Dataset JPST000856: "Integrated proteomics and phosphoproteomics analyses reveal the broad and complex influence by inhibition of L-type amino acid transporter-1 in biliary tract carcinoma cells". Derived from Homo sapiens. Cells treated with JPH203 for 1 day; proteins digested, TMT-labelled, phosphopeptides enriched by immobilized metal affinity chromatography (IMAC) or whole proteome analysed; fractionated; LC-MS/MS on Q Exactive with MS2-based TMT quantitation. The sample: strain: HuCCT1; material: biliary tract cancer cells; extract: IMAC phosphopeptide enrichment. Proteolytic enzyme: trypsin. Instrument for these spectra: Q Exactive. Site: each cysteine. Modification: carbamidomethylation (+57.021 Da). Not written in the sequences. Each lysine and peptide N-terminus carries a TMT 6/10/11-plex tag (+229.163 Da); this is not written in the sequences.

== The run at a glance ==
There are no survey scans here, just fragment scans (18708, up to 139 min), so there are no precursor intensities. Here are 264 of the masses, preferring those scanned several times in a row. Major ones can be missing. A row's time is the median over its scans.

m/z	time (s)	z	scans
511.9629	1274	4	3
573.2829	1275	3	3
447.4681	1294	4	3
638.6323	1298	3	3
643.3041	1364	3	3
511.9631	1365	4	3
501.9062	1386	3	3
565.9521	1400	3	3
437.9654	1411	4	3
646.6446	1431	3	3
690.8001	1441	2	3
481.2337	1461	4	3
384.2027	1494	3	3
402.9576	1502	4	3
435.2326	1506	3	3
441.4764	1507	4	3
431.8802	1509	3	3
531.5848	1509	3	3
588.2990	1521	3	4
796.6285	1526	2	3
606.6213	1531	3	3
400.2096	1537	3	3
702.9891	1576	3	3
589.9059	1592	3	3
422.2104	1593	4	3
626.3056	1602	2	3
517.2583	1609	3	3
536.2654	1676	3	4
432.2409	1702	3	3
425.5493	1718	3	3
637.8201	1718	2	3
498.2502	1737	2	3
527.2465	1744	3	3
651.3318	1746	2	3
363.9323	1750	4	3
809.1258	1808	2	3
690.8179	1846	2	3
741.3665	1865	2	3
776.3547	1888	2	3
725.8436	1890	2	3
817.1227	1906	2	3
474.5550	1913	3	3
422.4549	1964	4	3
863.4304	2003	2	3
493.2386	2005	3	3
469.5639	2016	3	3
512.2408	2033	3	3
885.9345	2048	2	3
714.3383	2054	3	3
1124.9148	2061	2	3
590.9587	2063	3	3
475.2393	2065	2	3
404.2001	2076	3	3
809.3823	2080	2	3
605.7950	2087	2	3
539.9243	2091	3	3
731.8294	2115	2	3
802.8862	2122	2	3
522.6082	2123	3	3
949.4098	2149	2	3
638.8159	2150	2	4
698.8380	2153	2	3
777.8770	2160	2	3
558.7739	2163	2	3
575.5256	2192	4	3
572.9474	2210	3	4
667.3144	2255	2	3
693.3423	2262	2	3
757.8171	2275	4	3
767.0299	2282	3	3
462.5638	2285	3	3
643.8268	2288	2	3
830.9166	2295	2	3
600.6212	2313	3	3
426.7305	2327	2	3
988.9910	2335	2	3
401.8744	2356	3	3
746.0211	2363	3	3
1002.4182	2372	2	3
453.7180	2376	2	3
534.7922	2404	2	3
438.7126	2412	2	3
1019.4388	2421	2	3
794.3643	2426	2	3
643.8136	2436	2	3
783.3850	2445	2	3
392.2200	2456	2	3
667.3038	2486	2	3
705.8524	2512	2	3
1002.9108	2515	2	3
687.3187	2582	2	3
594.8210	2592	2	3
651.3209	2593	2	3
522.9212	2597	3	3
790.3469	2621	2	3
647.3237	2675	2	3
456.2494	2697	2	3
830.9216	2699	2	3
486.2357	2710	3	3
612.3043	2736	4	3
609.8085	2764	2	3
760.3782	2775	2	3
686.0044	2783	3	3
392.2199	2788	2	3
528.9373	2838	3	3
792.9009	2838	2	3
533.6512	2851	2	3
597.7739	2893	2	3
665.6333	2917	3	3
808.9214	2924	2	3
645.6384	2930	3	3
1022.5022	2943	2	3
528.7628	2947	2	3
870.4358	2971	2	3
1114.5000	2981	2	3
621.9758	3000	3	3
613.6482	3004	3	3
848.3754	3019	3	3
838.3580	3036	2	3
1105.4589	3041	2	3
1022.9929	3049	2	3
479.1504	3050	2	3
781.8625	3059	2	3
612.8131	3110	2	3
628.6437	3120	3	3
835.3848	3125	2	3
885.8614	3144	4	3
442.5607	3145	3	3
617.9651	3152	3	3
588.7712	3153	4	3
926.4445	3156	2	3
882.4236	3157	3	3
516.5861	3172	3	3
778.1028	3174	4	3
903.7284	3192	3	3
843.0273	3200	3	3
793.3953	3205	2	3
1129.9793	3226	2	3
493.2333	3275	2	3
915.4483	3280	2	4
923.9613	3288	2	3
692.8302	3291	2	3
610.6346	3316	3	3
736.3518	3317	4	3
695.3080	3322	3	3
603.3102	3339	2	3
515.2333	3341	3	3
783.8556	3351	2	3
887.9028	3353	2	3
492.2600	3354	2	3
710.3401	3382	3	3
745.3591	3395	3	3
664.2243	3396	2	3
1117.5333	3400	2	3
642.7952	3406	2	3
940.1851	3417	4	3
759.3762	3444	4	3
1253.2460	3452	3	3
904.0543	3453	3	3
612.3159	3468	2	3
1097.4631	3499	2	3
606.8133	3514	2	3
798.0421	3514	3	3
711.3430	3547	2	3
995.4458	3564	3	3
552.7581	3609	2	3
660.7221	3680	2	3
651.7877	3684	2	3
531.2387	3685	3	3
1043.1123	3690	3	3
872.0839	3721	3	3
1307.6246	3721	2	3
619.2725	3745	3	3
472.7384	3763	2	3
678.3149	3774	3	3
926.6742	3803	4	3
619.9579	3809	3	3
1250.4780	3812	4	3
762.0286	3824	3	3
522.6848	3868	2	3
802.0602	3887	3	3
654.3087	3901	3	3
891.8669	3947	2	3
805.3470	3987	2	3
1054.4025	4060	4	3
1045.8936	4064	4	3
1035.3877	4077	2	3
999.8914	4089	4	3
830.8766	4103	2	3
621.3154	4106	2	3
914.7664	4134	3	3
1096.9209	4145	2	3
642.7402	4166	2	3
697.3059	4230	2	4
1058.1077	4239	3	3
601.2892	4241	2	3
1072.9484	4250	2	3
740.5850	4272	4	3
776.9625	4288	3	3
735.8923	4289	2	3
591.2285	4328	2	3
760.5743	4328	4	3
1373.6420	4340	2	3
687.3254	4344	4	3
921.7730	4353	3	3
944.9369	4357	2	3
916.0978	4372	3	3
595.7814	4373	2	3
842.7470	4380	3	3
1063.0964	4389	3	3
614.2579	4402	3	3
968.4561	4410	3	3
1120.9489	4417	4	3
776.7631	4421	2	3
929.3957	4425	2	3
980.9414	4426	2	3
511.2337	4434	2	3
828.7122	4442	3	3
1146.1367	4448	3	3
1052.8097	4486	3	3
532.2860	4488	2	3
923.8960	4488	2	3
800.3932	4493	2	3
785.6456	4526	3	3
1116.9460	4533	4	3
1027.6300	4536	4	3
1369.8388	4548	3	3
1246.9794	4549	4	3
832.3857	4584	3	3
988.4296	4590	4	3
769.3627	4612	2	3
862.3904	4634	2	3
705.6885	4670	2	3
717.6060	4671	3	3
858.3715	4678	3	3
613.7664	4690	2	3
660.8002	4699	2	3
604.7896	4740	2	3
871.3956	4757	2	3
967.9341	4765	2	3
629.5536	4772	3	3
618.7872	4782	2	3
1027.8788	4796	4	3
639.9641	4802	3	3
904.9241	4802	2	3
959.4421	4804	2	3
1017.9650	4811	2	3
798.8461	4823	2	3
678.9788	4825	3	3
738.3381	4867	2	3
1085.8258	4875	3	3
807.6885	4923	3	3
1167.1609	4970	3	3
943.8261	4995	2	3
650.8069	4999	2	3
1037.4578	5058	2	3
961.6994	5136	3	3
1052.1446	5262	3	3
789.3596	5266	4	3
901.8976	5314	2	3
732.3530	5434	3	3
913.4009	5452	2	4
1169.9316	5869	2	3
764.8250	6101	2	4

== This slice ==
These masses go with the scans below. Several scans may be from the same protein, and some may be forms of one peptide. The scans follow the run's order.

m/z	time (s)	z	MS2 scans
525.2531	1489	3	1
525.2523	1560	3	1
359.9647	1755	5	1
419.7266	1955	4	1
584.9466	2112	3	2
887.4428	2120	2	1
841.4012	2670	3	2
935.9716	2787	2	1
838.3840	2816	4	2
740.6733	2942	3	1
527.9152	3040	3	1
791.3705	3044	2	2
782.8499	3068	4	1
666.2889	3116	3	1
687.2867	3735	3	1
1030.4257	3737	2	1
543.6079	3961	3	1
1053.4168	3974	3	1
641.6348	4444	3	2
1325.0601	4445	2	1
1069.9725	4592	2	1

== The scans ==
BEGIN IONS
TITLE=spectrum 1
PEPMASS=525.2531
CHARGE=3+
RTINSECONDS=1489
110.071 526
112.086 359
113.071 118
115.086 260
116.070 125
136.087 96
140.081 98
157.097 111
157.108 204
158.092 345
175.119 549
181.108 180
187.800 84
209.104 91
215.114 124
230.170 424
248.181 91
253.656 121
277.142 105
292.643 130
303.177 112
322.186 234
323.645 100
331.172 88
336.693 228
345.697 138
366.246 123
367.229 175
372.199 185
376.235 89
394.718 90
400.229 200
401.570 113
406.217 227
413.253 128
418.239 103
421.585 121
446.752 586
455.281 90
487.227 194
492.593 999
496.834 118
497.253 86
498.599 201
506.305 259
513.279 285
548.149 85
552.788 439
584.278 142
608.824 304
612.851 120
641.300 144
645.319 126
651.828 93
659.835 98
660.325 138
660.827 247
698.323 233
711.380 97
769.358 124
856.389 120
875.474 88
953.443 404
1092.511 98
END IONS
Fragment ions: y1 = 175.119, y3 = 303.177, b1 = 367.229, b6++ = 418.239, b7++ = 446.752, b9++ = 552.788, y1-H2O = 157.108, y1-NH3 = 158.092, y2-NH3 = 215.114, y4-H3PO4 = 372.199, y5-H3PO4 = 487.227, y6-H3PO4 = 584.278, y6-H3PO4++ = 292.643, y7-H3PO4 = 641.300, y8-H3PO4 = 698.323, y9-H3PO4 = 769.358, y10-H3PO4 = 856.389, y11-H3PO4 = 953.443, b2-NH3 = 506.305, b2-NH3++ = 253.656, b4-NH3++ = 345.697, b7-NH3 = 875.474, prec-H3PO4+++ = 492.593, imm H = 110.071, imm R-NH3 = 112.086, tag ion = 230.170
ID: HRPSAGGPDS[Phospho]AGR
Posterior probability: 99%
Source protein: 1-phosphatidylinositol 4,5-bisphosphate phosphodiesterase beta-3 (PLCB3, Q01970)

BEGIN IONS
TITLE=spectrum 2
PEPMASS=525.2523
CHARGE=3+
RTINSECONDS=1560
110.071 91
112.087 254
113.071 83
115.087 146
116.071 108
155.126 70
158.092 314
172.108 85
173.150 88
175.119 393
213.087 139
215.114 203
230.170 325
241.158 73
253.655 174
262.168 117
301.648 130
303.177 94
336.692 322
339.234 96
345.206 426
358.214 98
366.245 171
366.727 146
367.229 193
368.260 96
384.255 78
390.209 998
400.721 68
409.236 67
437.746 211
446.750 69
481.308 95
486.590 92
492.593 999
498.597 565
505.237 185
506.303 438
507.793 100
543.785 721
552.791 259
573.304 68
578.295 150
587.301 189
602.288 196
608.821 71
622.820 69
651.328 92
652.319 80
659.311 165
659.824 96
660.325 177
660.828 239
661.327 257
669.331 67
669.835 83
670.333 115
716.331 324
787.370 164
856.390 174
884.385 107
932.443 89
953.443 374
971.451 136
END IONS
Same precursor as scan 1. A modification may sit on another residue here, which would move the fragments between the two sites. Recurring here: scan 1's b1, y1 and y3.
Fragment ions: y1 = 175.119, y3 = 303.177, y4 = 390.209, y5 = 505.237, y6 = 602.288, y6++ = 301.648, y7 = 659.311, y8 = 716.331, b1 = 367.229, b2++ = 262.168, y1-NH3 = 158.092, y2-NH3 = 215.114, y10-H3PO4 = 856.390, y11-H3PO4 = 953.443, b2-NH3 = 506.303, b2-NH3++ = 253.655, b4-H3PO4++ = 345.206, b6-H3PO4++ = 409.236, b7-H3PO4++ = 437.746, b9-H3PO4++ = 543.785, b10-H3PO4++ = 587.301, b11-H3PO4++ = 622.820, b12-H3PO4++ = 651.328, a1 = 339.234, prec-H3PO4+++ = 492.593, prec++ = 787.370, PD internal = 213.087, imm H = 110.071, imm R-NH3 = 112.087, tag ion = 230.170
ID: HRPS[Phospho]AGGPDSAGR
Posterior probability: 99%
Source protein: 1-phosphatidylinositol 4,5-bisphosphate phosphodiesterase beta-3 (PLCB3, Q01970)

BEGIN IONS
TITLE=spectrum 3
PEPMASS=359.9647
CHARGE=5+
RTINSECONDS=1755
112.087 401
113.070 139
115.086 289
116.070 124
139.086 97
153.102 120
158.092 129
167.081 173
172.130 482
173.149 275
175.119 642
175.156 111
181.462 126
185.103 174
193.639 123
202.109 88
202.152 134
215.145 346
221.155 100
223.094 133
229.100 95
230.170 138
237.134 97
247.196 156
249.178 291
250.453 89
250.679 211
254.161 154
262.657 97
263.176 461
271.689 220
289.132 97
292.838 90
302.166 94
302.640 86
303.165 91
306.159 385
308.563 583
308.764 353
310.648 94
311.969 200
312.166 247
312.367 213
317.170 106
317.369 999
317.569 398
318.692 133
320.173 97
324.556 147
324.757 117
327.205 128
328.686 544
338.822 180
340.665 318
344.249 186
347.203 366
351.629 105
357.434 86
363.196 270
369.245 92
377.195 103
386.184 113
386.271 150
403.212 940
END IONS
Fragment ions: none made
ID: not identified

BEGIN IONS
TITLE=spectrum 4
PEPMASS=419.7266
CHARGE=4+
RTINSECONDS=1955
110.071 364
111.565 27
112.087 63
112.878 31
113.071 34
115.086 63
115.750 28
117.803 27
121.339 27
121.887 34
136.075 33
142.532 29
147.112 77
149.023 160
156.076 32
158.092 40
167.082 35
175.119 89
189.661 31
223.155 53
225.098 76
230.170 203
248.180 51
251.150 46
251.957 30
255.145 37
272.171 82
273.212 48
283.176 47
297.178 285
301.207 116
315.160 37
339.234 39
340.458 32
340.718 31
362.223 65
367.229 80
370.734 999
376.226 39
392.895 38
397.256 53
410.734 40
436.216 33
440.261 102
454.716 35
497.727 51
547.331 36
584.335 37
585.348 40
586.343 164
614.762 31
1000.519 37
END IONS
Fragment ions: none made
ID: unknown

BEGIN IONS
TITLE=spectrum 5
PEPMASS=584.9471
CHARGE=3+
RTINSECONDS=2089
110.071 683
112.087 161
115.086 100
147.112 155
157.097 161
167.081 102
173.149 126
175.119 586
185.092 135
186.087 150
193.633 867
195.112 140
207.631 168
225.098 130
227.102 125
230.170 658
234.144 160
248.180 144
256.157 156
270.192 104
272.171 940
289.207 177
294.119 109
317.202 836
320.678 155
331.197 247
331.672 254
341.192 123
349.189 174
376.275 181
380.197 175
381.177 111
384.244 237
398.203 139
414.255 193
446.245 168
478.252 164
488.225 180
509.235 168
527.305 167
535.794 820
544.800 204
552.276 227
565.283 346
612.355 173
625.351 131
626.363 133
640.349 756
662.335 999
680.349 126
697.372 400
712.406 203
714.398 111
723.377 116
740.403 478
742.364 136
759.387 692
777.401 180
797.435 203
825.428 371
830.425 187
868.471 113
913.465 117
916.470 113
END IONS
Fragment ions: y1 = 175.119, y2 = 272.171, b1 = 317.202, b2 = 414.255, b4 = 640.349, b5 = 697.372, b6 = 825.428, y3-H3PO4 = 341.192, y4-H3PO4 = 478.252, y5-H3PO4 = 565.283, y6-H3PO4 = 662.335, y6-H3PO4++ = 331.672, y7-H3PO4 = 759.387, y7-H3PO4++ = 380.197, y8-H3PO4 = 830.425, a1 = 289.207, a4 = 612.355, a6 = 797.435, PS-CO internal = 157.097, PS-H2O internal = 167.081, PS internal = 185.092, GQ internal = 186.087, PP internal = 195.112, SH internal = 225.098, PE internal = 227.102, PPEG internal = 381.177, PPEGQ internal = 509.235, imm H = 110.071, imm R-NH3 = 112.087, tag ion = 230.170
ID: SPPEGQAPPSHS[Phospho]PR
Posterior probability: 99%
Source protein: General transcription factor 3C polypeptide 1 (GTF3C1, Q12789)

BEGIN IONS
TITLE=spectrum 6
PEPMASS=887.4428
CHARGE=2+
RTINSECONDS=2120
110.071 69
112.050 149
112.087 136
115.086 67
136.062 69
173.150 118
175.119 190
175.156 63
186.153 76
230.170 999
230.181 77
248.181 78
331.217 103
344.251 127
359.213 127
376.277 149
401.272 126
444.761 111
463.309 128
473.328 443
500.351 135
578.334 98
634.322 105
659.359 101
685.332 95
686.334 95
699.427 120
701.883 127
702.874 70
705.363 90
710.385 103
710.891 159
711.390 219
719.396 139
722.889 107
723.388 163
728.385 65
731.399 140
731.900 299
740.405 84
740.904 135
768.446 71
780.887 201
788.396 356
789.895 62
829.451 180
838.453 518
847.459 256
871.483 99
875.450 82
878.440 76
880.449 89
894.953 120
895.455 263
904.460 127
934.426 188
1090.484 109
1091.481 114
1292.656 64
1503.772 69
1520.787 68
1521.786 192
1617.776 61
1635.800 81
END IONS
Fragment ions: y1 = 376.277, y2 = 463.309, y3 = 578.334, y6++ = 444.761, b1 = 359.213, b4 = 634.322, b5 = 705.363, y6-NH3 = 871.483, y11-H3PO4++ = 659.359, b6-H3PO4 = 788.396, a1 = 331.217, prec-H3PO4++ = 838.453, prec-H2O++ = 878.440, imm R-NH3 = 112.087, tag ion = 230.170
ID: ETSSAT[Phospho]PGRDSK
Posterior probability: 98%
Source protein: AF4/FMR2 family member 4 (AFF4, Q9UHB7)

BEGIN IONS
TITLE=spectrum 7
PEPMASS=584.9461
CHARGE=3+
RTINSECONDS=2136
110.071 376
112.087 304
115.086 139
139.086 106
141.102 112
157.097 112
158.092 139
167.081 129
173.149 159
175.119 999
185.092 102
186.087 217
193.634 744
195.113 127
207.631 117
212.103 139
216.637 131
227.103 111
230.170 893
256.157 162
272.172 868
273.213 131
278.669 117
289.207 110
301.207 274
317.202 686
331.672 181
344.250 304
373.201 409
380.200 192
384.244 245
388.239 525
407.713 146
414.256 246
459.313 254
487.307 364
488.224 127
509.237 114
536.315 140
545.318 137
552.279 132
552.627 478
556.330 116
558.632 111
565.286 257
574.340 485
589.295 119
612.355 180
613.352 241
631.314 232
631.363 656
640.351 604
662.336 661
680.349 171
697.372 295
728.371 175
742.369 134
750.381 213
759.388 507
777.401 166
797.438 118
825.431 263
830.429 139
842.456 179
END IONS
The same precursor as scan 5. Recurring here: scan 5's b1, b2, b4, b5, b6, y1 and y2.
Fragment ions: y1 = 175.119, y2 = 272.172, b1 = 317.202, b2 = 414.256, b4 = 640.351, b5 = 697.372, b6 = 825.431, y1-NH3 = 158.092, y5-H3PO4 = 565.286, y6-H3PO4 = 662.336, y6-H3PO4++ = 331.672, y7-H3PO4 = 759.388, y7-H3PO4++ = 380.200, y8-H3PO4 = 830.429, a1 = 289.207, a4 = 612.355, a6 = 797.438, PPEGQ internal = 509.237, imm H = 110.071, imm R-NH3 = 112.087, tag ion = 230.170
ID: SPPEGQAPPSHS[Phospho]PR
Posterior probability: 90%
Competing matches: SPPEGQAPPS[Phospho]HSPR (10%)
Positional isomers that this scan does not fully resolve.
Source protein: General transcription factor 3C polypeptide 1 (GTF3C1, Q12789)

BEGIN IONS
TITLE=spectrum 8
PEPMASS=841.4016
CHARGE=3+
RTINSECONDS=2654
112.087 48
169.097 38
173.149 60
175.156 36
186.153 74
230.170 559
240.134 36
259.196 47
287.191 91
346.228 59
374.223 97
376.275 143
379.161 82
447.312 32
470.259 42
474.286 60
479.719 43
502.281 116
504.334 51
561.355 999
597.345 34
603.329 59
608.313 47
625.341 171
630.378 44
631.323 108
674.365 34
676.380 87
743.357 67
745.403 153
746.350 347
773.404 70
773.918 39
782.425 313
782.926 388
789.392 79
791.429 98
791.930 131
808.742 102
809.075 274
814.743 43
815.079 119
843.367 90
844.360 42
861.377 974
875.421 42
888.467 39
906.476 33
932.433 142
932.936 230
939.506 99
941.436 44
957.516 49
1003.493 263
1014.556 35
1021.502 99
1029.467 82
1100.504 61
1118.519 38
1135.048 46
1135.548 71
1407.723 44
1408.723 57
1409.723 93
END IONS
Fragment ions: none made
ID: no peptide assigned

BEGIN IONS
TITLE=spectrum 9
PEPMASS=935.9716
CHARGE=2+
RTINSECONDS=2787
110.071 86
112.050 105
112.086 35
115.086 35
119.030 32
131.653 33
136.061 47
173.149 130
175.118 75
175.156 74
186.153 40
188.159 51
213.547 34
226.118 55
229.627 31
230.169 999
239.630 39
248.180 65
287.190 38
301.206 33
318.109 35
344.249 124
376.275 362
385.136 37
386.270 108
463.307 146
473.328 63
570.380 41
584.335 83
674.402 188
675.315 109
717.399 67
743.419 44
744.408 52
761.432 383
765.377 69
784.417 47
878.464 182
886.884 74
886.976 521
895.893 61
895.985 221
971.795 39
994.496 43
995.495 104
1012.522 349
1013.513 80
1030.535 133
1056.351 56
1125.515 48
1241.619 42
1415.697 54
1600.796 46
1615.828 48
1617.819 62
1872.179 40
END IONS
Fragment ions: y1 = 376.275, y2 = 463.307, y4 = 674.402, y5 = 761.432, b1 = 386.270, y5-H2O = 743.419, y5-NH3 = 744.408, b3-H3PO4 = 584.335, b5-H3PO4 = 784.417, b7-H3PO4 = 1012.522, prec-H3PO4++ = 886.976, imm R-NH3 = 112.086, tag ion = 230.169
ID: RES[Phospho]EALDSPNSK
Posterior probability: 60%
Competing matches: RESEALDS[Phospho]PNSK (40%)
Positional isomers that this scan does not fully resolve.
Source protein: Ataxin-1-like (ATXN1L, P0C7T5)

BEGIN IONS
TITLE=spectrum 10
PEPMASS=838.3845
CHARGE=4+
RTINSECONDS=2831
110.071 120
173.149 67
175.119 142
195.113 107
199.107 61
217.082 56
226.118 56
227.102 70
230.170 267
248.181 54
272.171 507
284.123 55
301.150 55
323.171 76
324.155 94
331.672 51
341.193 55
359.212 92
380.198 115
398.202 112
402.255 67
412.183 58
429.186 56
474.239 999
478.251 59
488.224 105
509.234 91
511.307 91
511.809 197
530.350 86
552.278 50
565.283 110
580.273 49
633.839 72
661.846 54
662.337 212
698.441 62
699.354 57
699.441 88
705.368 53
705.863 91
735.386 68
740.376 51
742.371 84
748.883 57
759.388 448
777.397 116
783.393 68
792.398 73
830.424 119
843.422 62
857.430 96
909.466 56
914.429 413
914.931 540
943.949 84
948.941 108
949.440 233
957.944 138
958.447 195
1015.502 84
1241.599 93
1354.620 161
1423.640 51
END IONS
Fragment ions: y1 = 175.119, y2 = 272.171, y7++ = 429.186, b1 = 359.212, b2 = 474.239, b4 = 699.354, b10++ = 661.846, b11++ = 705.368, b12++ = 748.883, b13++ = 792.398, b15++ = 914.429, b16++ = 957.944, y3-H3PO4 = 341.193, y4-H3PO4 = 478.251, y5-H3PO4 = 565.283, y6-H3PO4 = 662.337, y6-H3PO4++ = 331.672, y7-H3PO4 = 759.388, y7-H3PO4++ = 380.198, y8-H3PO4 = 830.424, y10-H3PO4 = 1015.502, y12-H3PO4 = 1241.599, b6-NH3 = 909.466, b12-NH3++ = 740.376, b13-H2O++ = 783.393, b16-H2O++ = 948.941, b16-NH3++ = 949.440, PP internal = 195.113, PE-CO internal = 199.107, SE internal = 217.082, PQ internal = 226.118, PE internal = 227.102, PEG internal = 284.123, PPE internal = 324.155, DPQA internal = 412.183, PPEGQ internal = 509.234, PPEGQA internal = 580.273, imm H = 110.071, tag ion = 230.170, b11++ iso1 = 705.863, b15++ iso1 = 914.931, b16++ iso1 = 958.447
ID: EDPQARPLEGSSSEDSPPEGQAPPSHS[Phospho]PR
Posterior probability: 98%
Source protein: General transcription factor 3C polypeptide 1 (GTF3C1, Q12789)

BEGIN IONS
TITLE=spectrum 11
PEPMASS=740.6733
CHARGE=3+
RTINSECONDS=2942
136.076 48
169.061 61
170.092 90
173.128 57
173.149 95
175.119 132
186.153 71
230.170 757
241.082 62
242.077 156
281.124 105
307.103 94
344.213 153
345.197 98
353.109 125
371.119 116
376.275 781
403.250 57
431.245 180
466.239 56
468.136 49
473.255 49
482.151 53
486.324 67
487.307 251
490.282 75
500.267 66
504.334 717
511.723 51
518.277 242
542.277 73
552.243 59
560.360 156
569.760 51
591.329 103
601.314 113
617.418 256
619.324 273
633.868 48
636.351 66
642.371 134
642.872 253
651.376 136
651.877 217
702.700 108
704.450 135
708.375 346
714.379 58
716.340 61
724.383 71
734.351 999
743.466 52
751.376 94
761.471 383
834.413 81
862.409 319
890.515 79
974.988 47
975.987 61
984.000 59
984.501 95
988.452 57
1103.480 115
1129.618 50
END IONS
Fragment ions: y1 = 376.275, y2 = 504.334, y3 = 617.418, y4 = 704.450, y5 = 761.471, y6 = 890.515, b1 = 344.213, b2 = 431.245, b3 = 518.277, b4 = 619.324, b5 = 734.351, b6 = 862.409, y2-H2O = 486.324, y2-NH3 = 487.307, y5-H2O = 743.466, b3-H2O = 500.267, b4-H2O = 601.314, b5-H2O = 716.340, b8-H3PO4 = 988.452, b9-H3PO4 = 1103.480, a2 = 403.250, a3 = 490.282, a4 = 591.329, a6 = 834.413, tag ion = 230.170
ID: NSSTDQGS[Phospho]DEEGSLQK
Posterior probability: 99%
Source protein: General transcription factor 3C polypeptide 1 (GTF3C1, Q12789)

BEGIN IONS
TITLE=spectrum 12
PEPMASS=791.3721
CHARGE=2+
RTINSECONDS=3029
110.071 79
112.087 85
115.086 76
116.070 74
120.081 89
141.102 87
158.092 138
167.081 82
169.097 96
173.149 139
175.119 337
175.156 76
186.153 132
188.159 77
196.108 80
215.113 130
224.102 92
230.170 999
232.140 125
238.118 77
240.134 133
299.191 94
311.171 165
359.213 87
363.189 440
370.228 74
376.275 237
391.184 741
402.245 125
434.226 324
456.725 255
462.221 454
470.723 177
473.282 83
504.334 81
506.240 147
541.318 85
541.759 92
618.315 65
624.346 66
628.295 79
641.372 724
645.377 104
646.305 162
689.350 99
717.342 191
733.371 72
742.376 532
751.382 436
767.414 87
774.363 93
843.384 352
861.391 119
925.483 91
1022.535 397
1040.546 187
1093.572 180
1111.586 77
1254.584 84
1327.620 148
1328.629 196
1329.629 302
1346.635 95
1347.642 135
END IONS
Fragment ions: y1 = 175.119, y2 = 232.140, y4 = 402.245, y5 = 473.282, y7 = 641.372, y1-NH3 = 158.092, y2-NH3 = 215.113, y7-NH3 = 624.346, y9-H3PO4 = 767.414, y11-H3PO4 = 925.483, y12-H3PO4 = 1022.535, y13-H3PO4 = 1093.572, PAA internal = 240.134, PAAA internal = 311.171, imm R-NH3 = 112.087, tag ion = 230.170
ID: CAPSAGS[Phospho]PAAAVGR selected as M+1
Posterior probability: 95%
Source protein: 7SK snRNA methylphosphate capping enzyme (MEPCE, Q7L2J0)

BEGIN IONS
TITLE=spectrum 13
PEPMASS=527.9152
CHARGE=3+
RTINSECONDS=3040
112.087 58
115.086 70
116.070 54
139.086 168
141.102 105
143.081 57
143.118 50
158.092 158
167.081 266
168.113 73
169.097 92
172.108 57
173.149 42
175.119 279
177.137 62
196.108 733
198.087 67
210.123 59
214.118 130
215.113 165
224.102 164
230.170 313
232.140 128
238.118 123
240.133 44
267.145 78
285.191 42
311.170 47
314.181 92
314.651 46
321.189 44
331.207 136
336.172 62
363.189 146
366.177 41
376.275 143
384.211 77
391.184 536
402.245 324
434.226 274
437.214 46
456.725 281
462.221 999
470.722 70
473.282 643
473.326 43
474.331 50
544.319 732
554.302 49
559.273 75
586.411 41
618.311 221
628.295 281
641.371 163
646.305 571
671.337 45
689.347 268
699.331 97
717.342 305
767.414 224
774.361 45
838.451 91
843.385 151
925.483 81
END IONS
Fragment ions: y1 = 175.119, y2 = 232.140, y3 = 331.207, y4 = 402.245, y5 = 473.282, y6 = 544.319, y7 = 641.371, y7++ = 321.189, y1-NH3 = 158.092, y2-NH3 = 215.113, y3-NH3 = 314.181, y9-H3PO4 = 767.414, y9-H3PO4++ = 384.211, y10-H3PO4 = 838.451, y11-H3PO4 = 925.483, AAA internal = 214.118, PAA internal = 240.133, PAAA internal = 311.170, imm R-NH3 = 112.087, tag ion = 230.170
ID: CAPSAGS[Phospho]PAAAVGR selected as M+1
Posterior probability: 98%
Source protein: 7SK snRNA methylphosphate capping enzyme (MEPCE, Q7L2J0)

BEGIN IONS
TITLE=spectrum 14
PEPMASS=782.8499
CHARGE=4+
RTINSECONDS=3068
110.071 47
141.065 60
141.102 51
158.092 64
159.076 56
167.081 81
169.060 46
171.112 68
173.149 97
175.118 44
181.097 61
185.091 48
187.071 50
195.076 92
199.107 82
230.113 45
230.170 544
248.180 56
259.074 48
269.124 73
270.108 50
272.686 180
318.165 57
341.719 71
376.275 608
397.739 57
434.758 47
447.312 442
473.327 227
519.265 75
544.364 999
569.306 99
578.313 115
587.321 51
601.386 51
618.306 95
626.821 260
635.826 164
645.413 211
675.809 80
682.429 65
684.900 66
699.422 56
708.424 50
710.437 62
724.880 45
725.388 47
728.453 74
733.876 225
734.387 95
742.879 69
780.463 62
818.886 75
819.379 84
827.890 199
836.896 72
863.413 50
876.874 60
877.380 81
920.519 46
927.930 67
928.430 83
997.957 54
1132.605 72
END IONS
Fragment ions: y1 = 376.275, y2 = 447.312, y3 = 544.364, y3++ = 272.686, y4 = 645.413, b6++ = 519.265, y5-CH4SO = 728.453, b4-H3PO4 = 682.429, b4-H3PO4++ = 341.719, b5-H3PO4++ = 434.758, b8-H3PO4++ = 578.313, b9-H3PO4++ = 635.826, b9-H2O++ = 675.809, b13-H3PO4++ = 836.896, b13-H2O++ = 876.874, AS-H2O internal = 141.065, AS internal = 159.076, GE-H2O internal = 169.060, TP-CO internal = 171.112, TP-H2O internal = 181.097, GE internal = 187.071, TP internal = 199.107, tag ion = 230.170, b13-H2O++ iso1 = 877.380
ID: RRAS[Phospho]WASEN[Deamidated]GETDAEGT[Phospho]QM[Oxidation]TPAK
Posterior probability: 90%
Source protein: General transcription factor 3C polypeptide 1 (GTF3C1, Q12789)

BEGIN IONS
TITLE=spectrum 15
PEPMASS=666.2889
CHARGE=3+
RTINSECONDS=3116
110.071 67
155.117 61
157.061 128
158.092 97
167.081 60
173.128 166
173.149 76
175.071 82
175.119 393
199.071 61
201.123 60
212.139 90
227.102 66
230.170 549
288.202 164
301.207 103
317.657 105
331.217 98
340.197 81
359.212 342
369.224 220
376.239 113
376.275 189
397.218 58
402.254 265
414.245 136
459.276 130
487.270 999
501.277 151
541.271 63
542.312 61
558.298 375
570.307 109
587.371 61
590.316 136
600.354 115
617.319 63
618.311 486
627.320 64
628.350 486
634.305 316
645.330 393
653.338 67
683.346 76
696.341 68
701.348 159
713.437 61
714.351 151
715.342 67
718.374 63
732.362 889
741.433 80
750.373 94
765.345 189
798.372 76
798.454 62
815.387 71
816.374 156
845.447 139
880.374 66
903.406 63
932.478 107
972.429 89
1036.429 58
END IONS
Fragment ions: y1 = 175.119, y2 = 288.202, b1 = 359.212, b2 = 487.270, b3 = 634.305, b4 = 765.345, y1-NH3 = 158.092, y4-H3PO4 = 414.245, y5-H3PO4 = 501.277, y6-H3PO4 = 558.298, y7-H3PO4 = 645.330, y8-H3PO4 = 732.362, y9-H3PO4 = 845.447, y10-H3PO4 = 932.478, b3-CH4SO = 570.307, b4-CH4SO = 701.348, b5-CH4SO = 815.387, b7-NH3 = 1036.429, a1 = 331.217, a2 = 459.276, SS-H2O internal = 157.061, SI-CO internal = 173.128, SS internal = 175.071, SI internal = 201.123, tag ion = 230.170
ID: EQM[Oxidation]MNSSISSGSGS[Phospho]LR selected as M+1
Posterior probability: 75%
Competing matches: anything else (25%)
Source protein: Isoform 2 of Disks large homolog 1 (DLG1, Q12959-2) (or a close relative), if the peptide is right

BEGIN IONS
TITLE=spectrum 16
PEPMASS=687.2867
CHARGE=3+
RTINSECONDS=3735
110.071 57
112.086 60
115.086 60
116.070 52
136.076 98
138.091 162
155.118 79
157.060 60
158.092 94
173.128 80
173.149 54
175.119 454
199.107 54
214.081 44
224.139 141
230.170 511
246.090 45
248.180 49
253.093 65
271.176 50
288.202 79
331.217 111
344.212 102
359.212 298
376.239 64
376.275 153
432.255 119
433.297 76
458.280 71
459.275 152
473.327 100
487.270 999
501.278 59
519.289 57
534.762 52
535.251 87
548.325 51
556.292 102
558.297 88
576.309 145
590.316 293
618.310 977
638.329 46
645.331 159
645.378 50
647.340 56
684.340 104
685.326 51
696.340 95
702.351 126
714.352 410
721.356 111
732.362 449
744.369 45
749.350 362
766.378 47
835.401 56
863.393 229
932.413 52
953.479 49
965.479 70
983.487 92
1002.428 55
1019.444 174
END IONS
Fragment ions: y1 = 175.119, y2 = 288.202, y4 = 432.255, y5 = 519.289, y6 = 576.309, b1 = 359.212, b2 = 487.270, b3 = 618.310, b4 = 749.350, b5 = 863.393, y1-NH3 = 158.092, y2-NH3 = 271.176, y5-H2O = 501.278, y6-H2O = 558.297, y7-H3PO4 = 645.331, y8-H3PO4 = 732.362, b6-H3PO4 = 932.413, b7-H3PO4 = 1019.444, a1 = 331.217, a2 = 459.275, a3 = 590.316, a4 = 721.356, a5 = 835.401, MN internal = 246.090, imm R-NH3 = 112.086, tag ion = 230.170
ID: EQMMNS[Phospho]SISS[Phospho]GSGSLR
Posterior probability: 50%
Competing matches: EQMMNSS[Phospho]ISS[Phospho]GSGSLR (40%)
Positional isomers that this scan does not fully resolve.
Source protein: Isoform 2 of Disks large homolog 1 (DLG1, Q12959-2) (or a close relative)

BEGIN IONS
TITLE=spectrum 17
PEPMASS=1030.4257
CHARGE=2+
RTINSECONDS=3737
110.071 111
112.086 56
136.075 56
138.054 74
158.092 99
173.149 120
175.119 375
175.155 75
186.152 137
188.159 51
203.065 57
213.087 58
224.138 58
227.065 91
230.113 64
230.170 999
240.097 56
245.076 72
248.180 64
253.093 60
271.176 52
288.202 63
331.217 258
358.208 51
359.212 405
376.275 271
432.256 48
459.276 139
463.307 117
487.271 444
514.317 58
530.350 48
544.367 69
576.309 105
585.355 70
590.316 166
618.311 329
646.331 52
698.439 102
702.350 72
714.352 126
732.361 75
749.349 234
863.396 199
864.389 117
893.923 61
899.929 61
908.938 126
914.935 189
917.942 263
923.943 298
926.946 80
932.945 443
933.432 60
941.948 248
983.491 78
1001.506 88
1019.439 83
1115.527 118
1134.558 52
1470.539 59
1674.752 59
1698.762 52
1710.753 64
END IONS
Fragment ions: y1 = 175.119, y2 = 288.202, y4 = 432.256, y6 = 576.309, b1 = 359.212, b2 = 487.271, b3 = 618.311, b4 = 749.349, b5 = 863.396, y1-NH3 = 158.092, y2-NH3 = 271.176, y3-NH3 = 358.208, y8-H3PO4 = 732.361, b7-H3PO4 = 1019.439, a1 = 331.217, a2 = 459.276, a3 = 590.316, imm R-NH3 = 112.086, tag ion = 230.170
ID: EQMMNSS[Phospho]IS[Phospho]SGSGSLR
Posterior probability: 25%
Competing matches: EQMMNSS[Phospho]ISS[Phospho]GSGSLR (25%); EQMMNS[Phospho]SIS[Phospho]SGSGSLR (25%); EQMMNS[Phospho]SISS[Phospho]GSGSLR (20%)
Positional isomers that this scan does not fully resolve.
Source protein: Isoform 2 of Disks large homolog 1 (DLG1, Q12959-2) (or a close relative)

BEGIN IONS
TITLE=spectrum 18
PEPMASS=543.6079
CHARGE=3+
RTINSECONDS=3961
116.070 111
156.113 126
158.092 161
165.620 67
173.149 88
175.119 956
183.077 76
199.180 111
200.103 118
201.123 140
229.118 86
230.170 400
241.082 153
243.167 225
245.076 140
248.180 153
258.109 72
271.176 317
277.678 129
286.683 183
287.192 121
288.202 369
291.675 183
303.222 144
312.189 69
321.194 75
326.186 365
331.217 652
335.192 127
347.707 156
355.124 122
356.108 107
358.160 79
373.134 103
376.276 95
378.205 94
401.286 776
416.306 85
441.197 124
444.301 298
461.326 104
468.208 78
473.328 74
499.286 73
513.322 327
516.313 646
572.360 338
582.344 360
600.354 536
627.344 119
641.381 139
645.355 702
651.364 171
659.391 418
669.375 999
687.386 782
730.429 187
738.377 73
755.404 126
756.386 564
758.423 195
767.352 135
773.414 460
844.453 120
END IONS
Fragment ions: y1 = 175.119, y2 = 288.202, y3 = 401.286, y4 = 516.313, y5 = 645.355, y6 = 773.414, y7 = 844.453, b1 = 331.217, b2 = 444.301, y1-NH3 = 158.092, y2-NH3 = 271.176, y4-NH3 = 499.286, y5-H2O = 627.344, y6-H2O = 755.404, y6-NH3 = 756.386, y6-H2O++ = 378.205, b3-H3PO4 = 513.322, b4-H3PO4 = 600.354, b5-H3PO4 = 687.386, b5-H2O = 767.352, b6-H3PO4 = 758.423, a1 = 303.222, a2 = 416.306, AQ internal = 200.103, DI-CO internal = 201.123, DI internal = 229.118, ED internal = 245.076, QE internal = 258.109, QED-H2O internal = 355.124, EDI internal = 358.160, QED internal = 373.134, tag ion = 230.170
ID: TLS[Phospho]SSAQEDIIR
Posterior probability: 85%
Competing matches: TLSS[Phospho]SAQEDIIR (10%)
Positional isomers that this scan does not fully resolve.
Source protein: SH2 domain-containing protein 4A (SH2D4A, Q9H788)

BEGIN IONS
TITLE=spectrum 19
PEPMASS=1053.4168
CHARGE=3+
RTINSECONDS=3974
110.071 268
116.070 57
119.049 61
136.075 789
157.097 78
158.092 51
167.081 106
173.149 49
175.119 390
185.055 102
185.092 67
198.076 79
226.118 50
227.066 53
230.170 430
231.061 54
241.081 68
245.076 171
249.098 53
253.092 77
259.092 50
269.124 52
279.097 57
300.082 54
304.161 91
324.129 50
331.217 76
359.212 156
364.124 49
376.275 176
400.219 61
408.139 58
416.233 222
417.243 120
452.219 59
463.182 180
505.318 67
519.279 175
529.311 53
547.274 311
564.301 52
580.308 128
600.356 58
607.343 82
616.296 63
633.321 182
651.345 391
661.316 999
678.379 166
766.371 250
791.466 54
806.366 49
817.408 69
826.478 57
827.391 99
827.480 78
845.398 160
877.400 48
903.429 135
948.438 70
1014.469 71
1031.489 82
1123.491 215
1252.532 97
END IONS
Fragment ions: y1 = 175.119, y2 = 304.161, y3 = 417.243, y4 = 580.308, y5 = 651.345, y6 = 766.371, y7 = 903.429, y7++ = 452.219, y8 = 1031.489, b1 = 359.212, b2 = 416.233, b3 = 547.274, b4 = 661.316, b6 = 845.398, b8 = 1123.491, b9 = 1252.532, y1-NH3 = 158.092, y3-NH3 = 400.219, y8-NH3 = 1014.469, b6-H2O = 827.391, a1 = 331.217, a3 = 519.279, a4 = 633.321, a6 = 817.408, PS-CO internal = 157.097, PS-H2O internal = 167.081, PS internal = 185.092, DE-H2O internal = 227.066, DE internal = 245.076, HD internal = 253.092, YD internal = 279.097, HDA internal = 324.129, YDE internal = 408.139, PSYD internal = 463.182, imm H = 110.071, imm Y = 136.075, tag ion = 230.170
ID: EGMNPSYDEYADS[Phospho]DEDQHDAYLER
Posterior probability: 65%
Competing matches: EGMNPSYDEY[Phospho]ADSDEDQHDAYLER (35%)
Positional isomers that this scan does not fully resolve.
Source protein: FACT complex subunit SSRP1 (SSRP1, Q08945)

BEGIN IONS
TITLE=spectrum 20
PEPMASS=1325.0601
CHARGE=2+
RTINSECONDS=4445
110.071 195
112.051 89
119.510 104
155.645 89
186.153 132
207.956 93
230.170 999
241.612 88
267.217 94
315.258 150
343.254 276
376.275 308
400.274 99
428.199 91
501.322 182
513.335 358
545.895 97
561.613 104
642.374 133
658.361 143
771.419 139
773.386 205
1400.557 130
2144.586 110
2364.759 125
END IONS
Fragment ions: y1 = 376.275, y2 = 513.335, y3 = 642.374, y4 = 771.419, b1 = 343.254, b2 = 400.274, b4 = 658.361, b5 = 773.386, a1 = 315.258, a3 = 501.322, imm H = 110.071, tag ion = 230.170
ID: IGEEDS[Phospho]T[Phospho]DDEDGLLEEHK
Posterior probability: 90%
Source protein: SMC5-SMC6 complex localization factor protein 2 (SLF2, Q8IX21)

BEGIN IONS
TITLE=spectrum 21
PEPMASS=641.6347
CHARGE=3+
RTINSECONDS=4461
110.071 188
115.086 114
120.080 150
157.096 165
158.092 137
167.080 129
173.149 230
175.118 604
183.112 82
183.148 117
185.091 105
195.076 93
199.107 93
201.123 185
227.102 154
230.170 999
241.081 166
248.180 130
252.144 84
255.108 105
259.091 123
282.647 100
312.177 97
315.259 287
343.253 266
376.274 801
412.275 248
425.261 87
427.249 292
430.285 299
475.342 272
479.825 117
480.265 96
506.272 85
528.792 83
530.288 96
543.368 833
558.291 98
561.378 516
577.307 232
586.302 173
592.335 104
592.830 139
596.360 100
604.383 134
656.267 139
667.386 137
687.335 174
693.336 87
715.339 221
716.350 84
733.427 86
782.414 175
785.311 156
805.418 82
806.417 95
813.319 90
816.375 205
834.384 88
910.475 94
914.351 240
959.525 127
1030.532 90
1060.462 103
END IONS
Fragment ions: y1 = 175.118, y2 = 312.177, y3 = 425.261, y5 = 667.386, y6 = 782.414, y7 = 910.475, b3 = 656.267, b4 = 785.311, b5 = 914.351, y1-NH3 = 158.092, b2-H3PO4 = 427.249, b3-H3PO4 = 558.291, b4-H3PO4 = 687.335, b5-H3PO4 = 816.375, imm H = 110.071, tag ion = 230.170
ID: S[Phospho]QMEEVQDELIHR
Posterior probability: 99%
Source protein: Epidermal growth factor receptor kinase substrate 8 (EPS8, Q12929)

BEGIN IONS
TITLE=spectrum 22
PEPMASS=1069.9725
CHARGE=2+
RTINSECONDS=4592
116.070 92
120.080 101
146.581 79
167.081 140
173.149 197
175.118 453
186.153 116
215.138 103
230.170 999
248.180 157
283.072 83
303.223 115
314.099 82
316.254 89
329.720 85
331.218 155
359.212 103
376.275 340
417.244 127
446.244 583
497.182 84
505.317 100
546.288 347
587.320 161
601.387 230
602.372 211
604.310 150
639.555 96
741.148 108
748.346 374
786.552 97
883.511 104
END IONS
Fragment ions: y1 = 175.118, y3 = 417.244, y4 = 546.288, y6 = 748.346, b1 = 331.218, b2 = 446.244, b4 = 604.310, a1 = 303.223, imm F = 120.080, tag ion = 230.170
ID: TDASS[Phospho]ASSFLDSDELER
Posterior probability: 50%
Competing matches: TDASSAS[Phospho]SFLDSDELER (20%); TDASSASS[Phospho]FLDSDELER (15%); anything else (15%)
Positional isomers that this scan does not fully resolve.
Source protein: RNA-binding protein 39 (RBM39, Q14498)

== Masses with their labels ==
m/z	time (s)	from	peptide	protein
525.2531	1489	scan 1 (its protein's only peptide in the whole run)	HRPSAGGPDS[Phospho]AGR	PLCB3 (rests on one peptide)
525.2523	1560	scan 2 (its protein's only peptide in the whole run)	HRPS[Phospho]AGGPDSAGR	PLCB3 (rests on one peptide)
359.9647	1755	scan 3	unknown	-
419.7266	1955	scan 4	unknown	-
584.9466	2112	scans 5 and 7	SPPEGQAPPSHS[Phospho]PR	GTF3C1
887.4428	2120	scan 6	ETSSAT[Phospho]PGRDSK	AFF4
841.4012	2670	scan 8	unknown	-
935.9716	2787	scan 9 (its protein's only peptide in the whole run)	RES[Phospho]EALDSPNSK (site uncertain)	ATXN1L (rests on one peptide)
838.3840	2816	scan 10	EDPQARPLEGSSSEDSPPEGQAPPSHS[Phospho]PR	GTF3C1
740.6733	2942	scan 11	NSSTDQGS[Phospho]DEEGSLQK	GTF3C1
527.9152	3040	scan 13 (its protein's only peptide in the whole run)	CAPSAGS[Phospho]PAAAVGR selected as M+1	MEPCE (rests on one peptide)
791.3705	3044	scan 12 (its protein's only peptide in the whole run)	CAPSAGS[Phospho]PAAAVGR selected as M+1	MEPCE (rests on one peptide)
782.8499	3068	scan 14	RRAS[Phospho]WASEN[Deamidated]GETDAEGT[Phospho]QM[Oxidation]TPAK	GTF3C1
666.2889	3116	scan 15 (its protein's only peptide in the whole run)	EQM[Oxidation]MNSSISSGSGS[Phospho]LR selected as M+1 (uncertain)	DLG1 (or a close relative), if the peptide is right (rests on one peptide)
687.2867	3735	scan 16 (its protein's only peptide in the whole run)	EQMMNS[Phospho]SISS[Phospho]GSGSLR (site uncertain)	DLG1 (or a close relative) (rests on one peptide)
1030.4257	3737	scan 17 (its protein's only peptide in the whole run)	EQMMNSS[Phospho]IS[Phospho]SGSGSLR (site uncertain)	DLG1 (or a close relative) (rests on one peptide)
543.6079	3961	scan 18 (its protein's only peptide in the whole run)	TLS[Phospho]SSAQEDIIR (site uncertain)	SH2D4A (rests on one peptide)
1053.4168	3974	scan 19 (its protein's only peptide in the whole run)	EGMNPSYDEYADS[Phospho]DEDQHDAYLER (site uncertain)	SSRP1 (rests on one peptide)
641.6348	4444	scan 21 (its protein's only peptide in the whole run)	S[Phospho]QMEEVQDELIHR	EPS8 (rests on one peptide)
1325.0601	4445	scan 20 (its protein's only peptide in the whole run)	IGEEDS[Phospho]T[Phospho]DDEDGLLEEHK	SLF2 (rests on one peptide)
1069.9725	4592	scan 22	TDASS[Phospho]ASSFLDSDELER (site uncertain)	RBM39

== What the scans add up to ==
- Scans 5, 7, 10, 11 and 14: 4 peptides of General transcription factor 3C polypeptide 1 (GTF3C1, Q12789). These scans cover residues 1061-1076, 1830-1858 and 1862-1884 of its 2109 residues.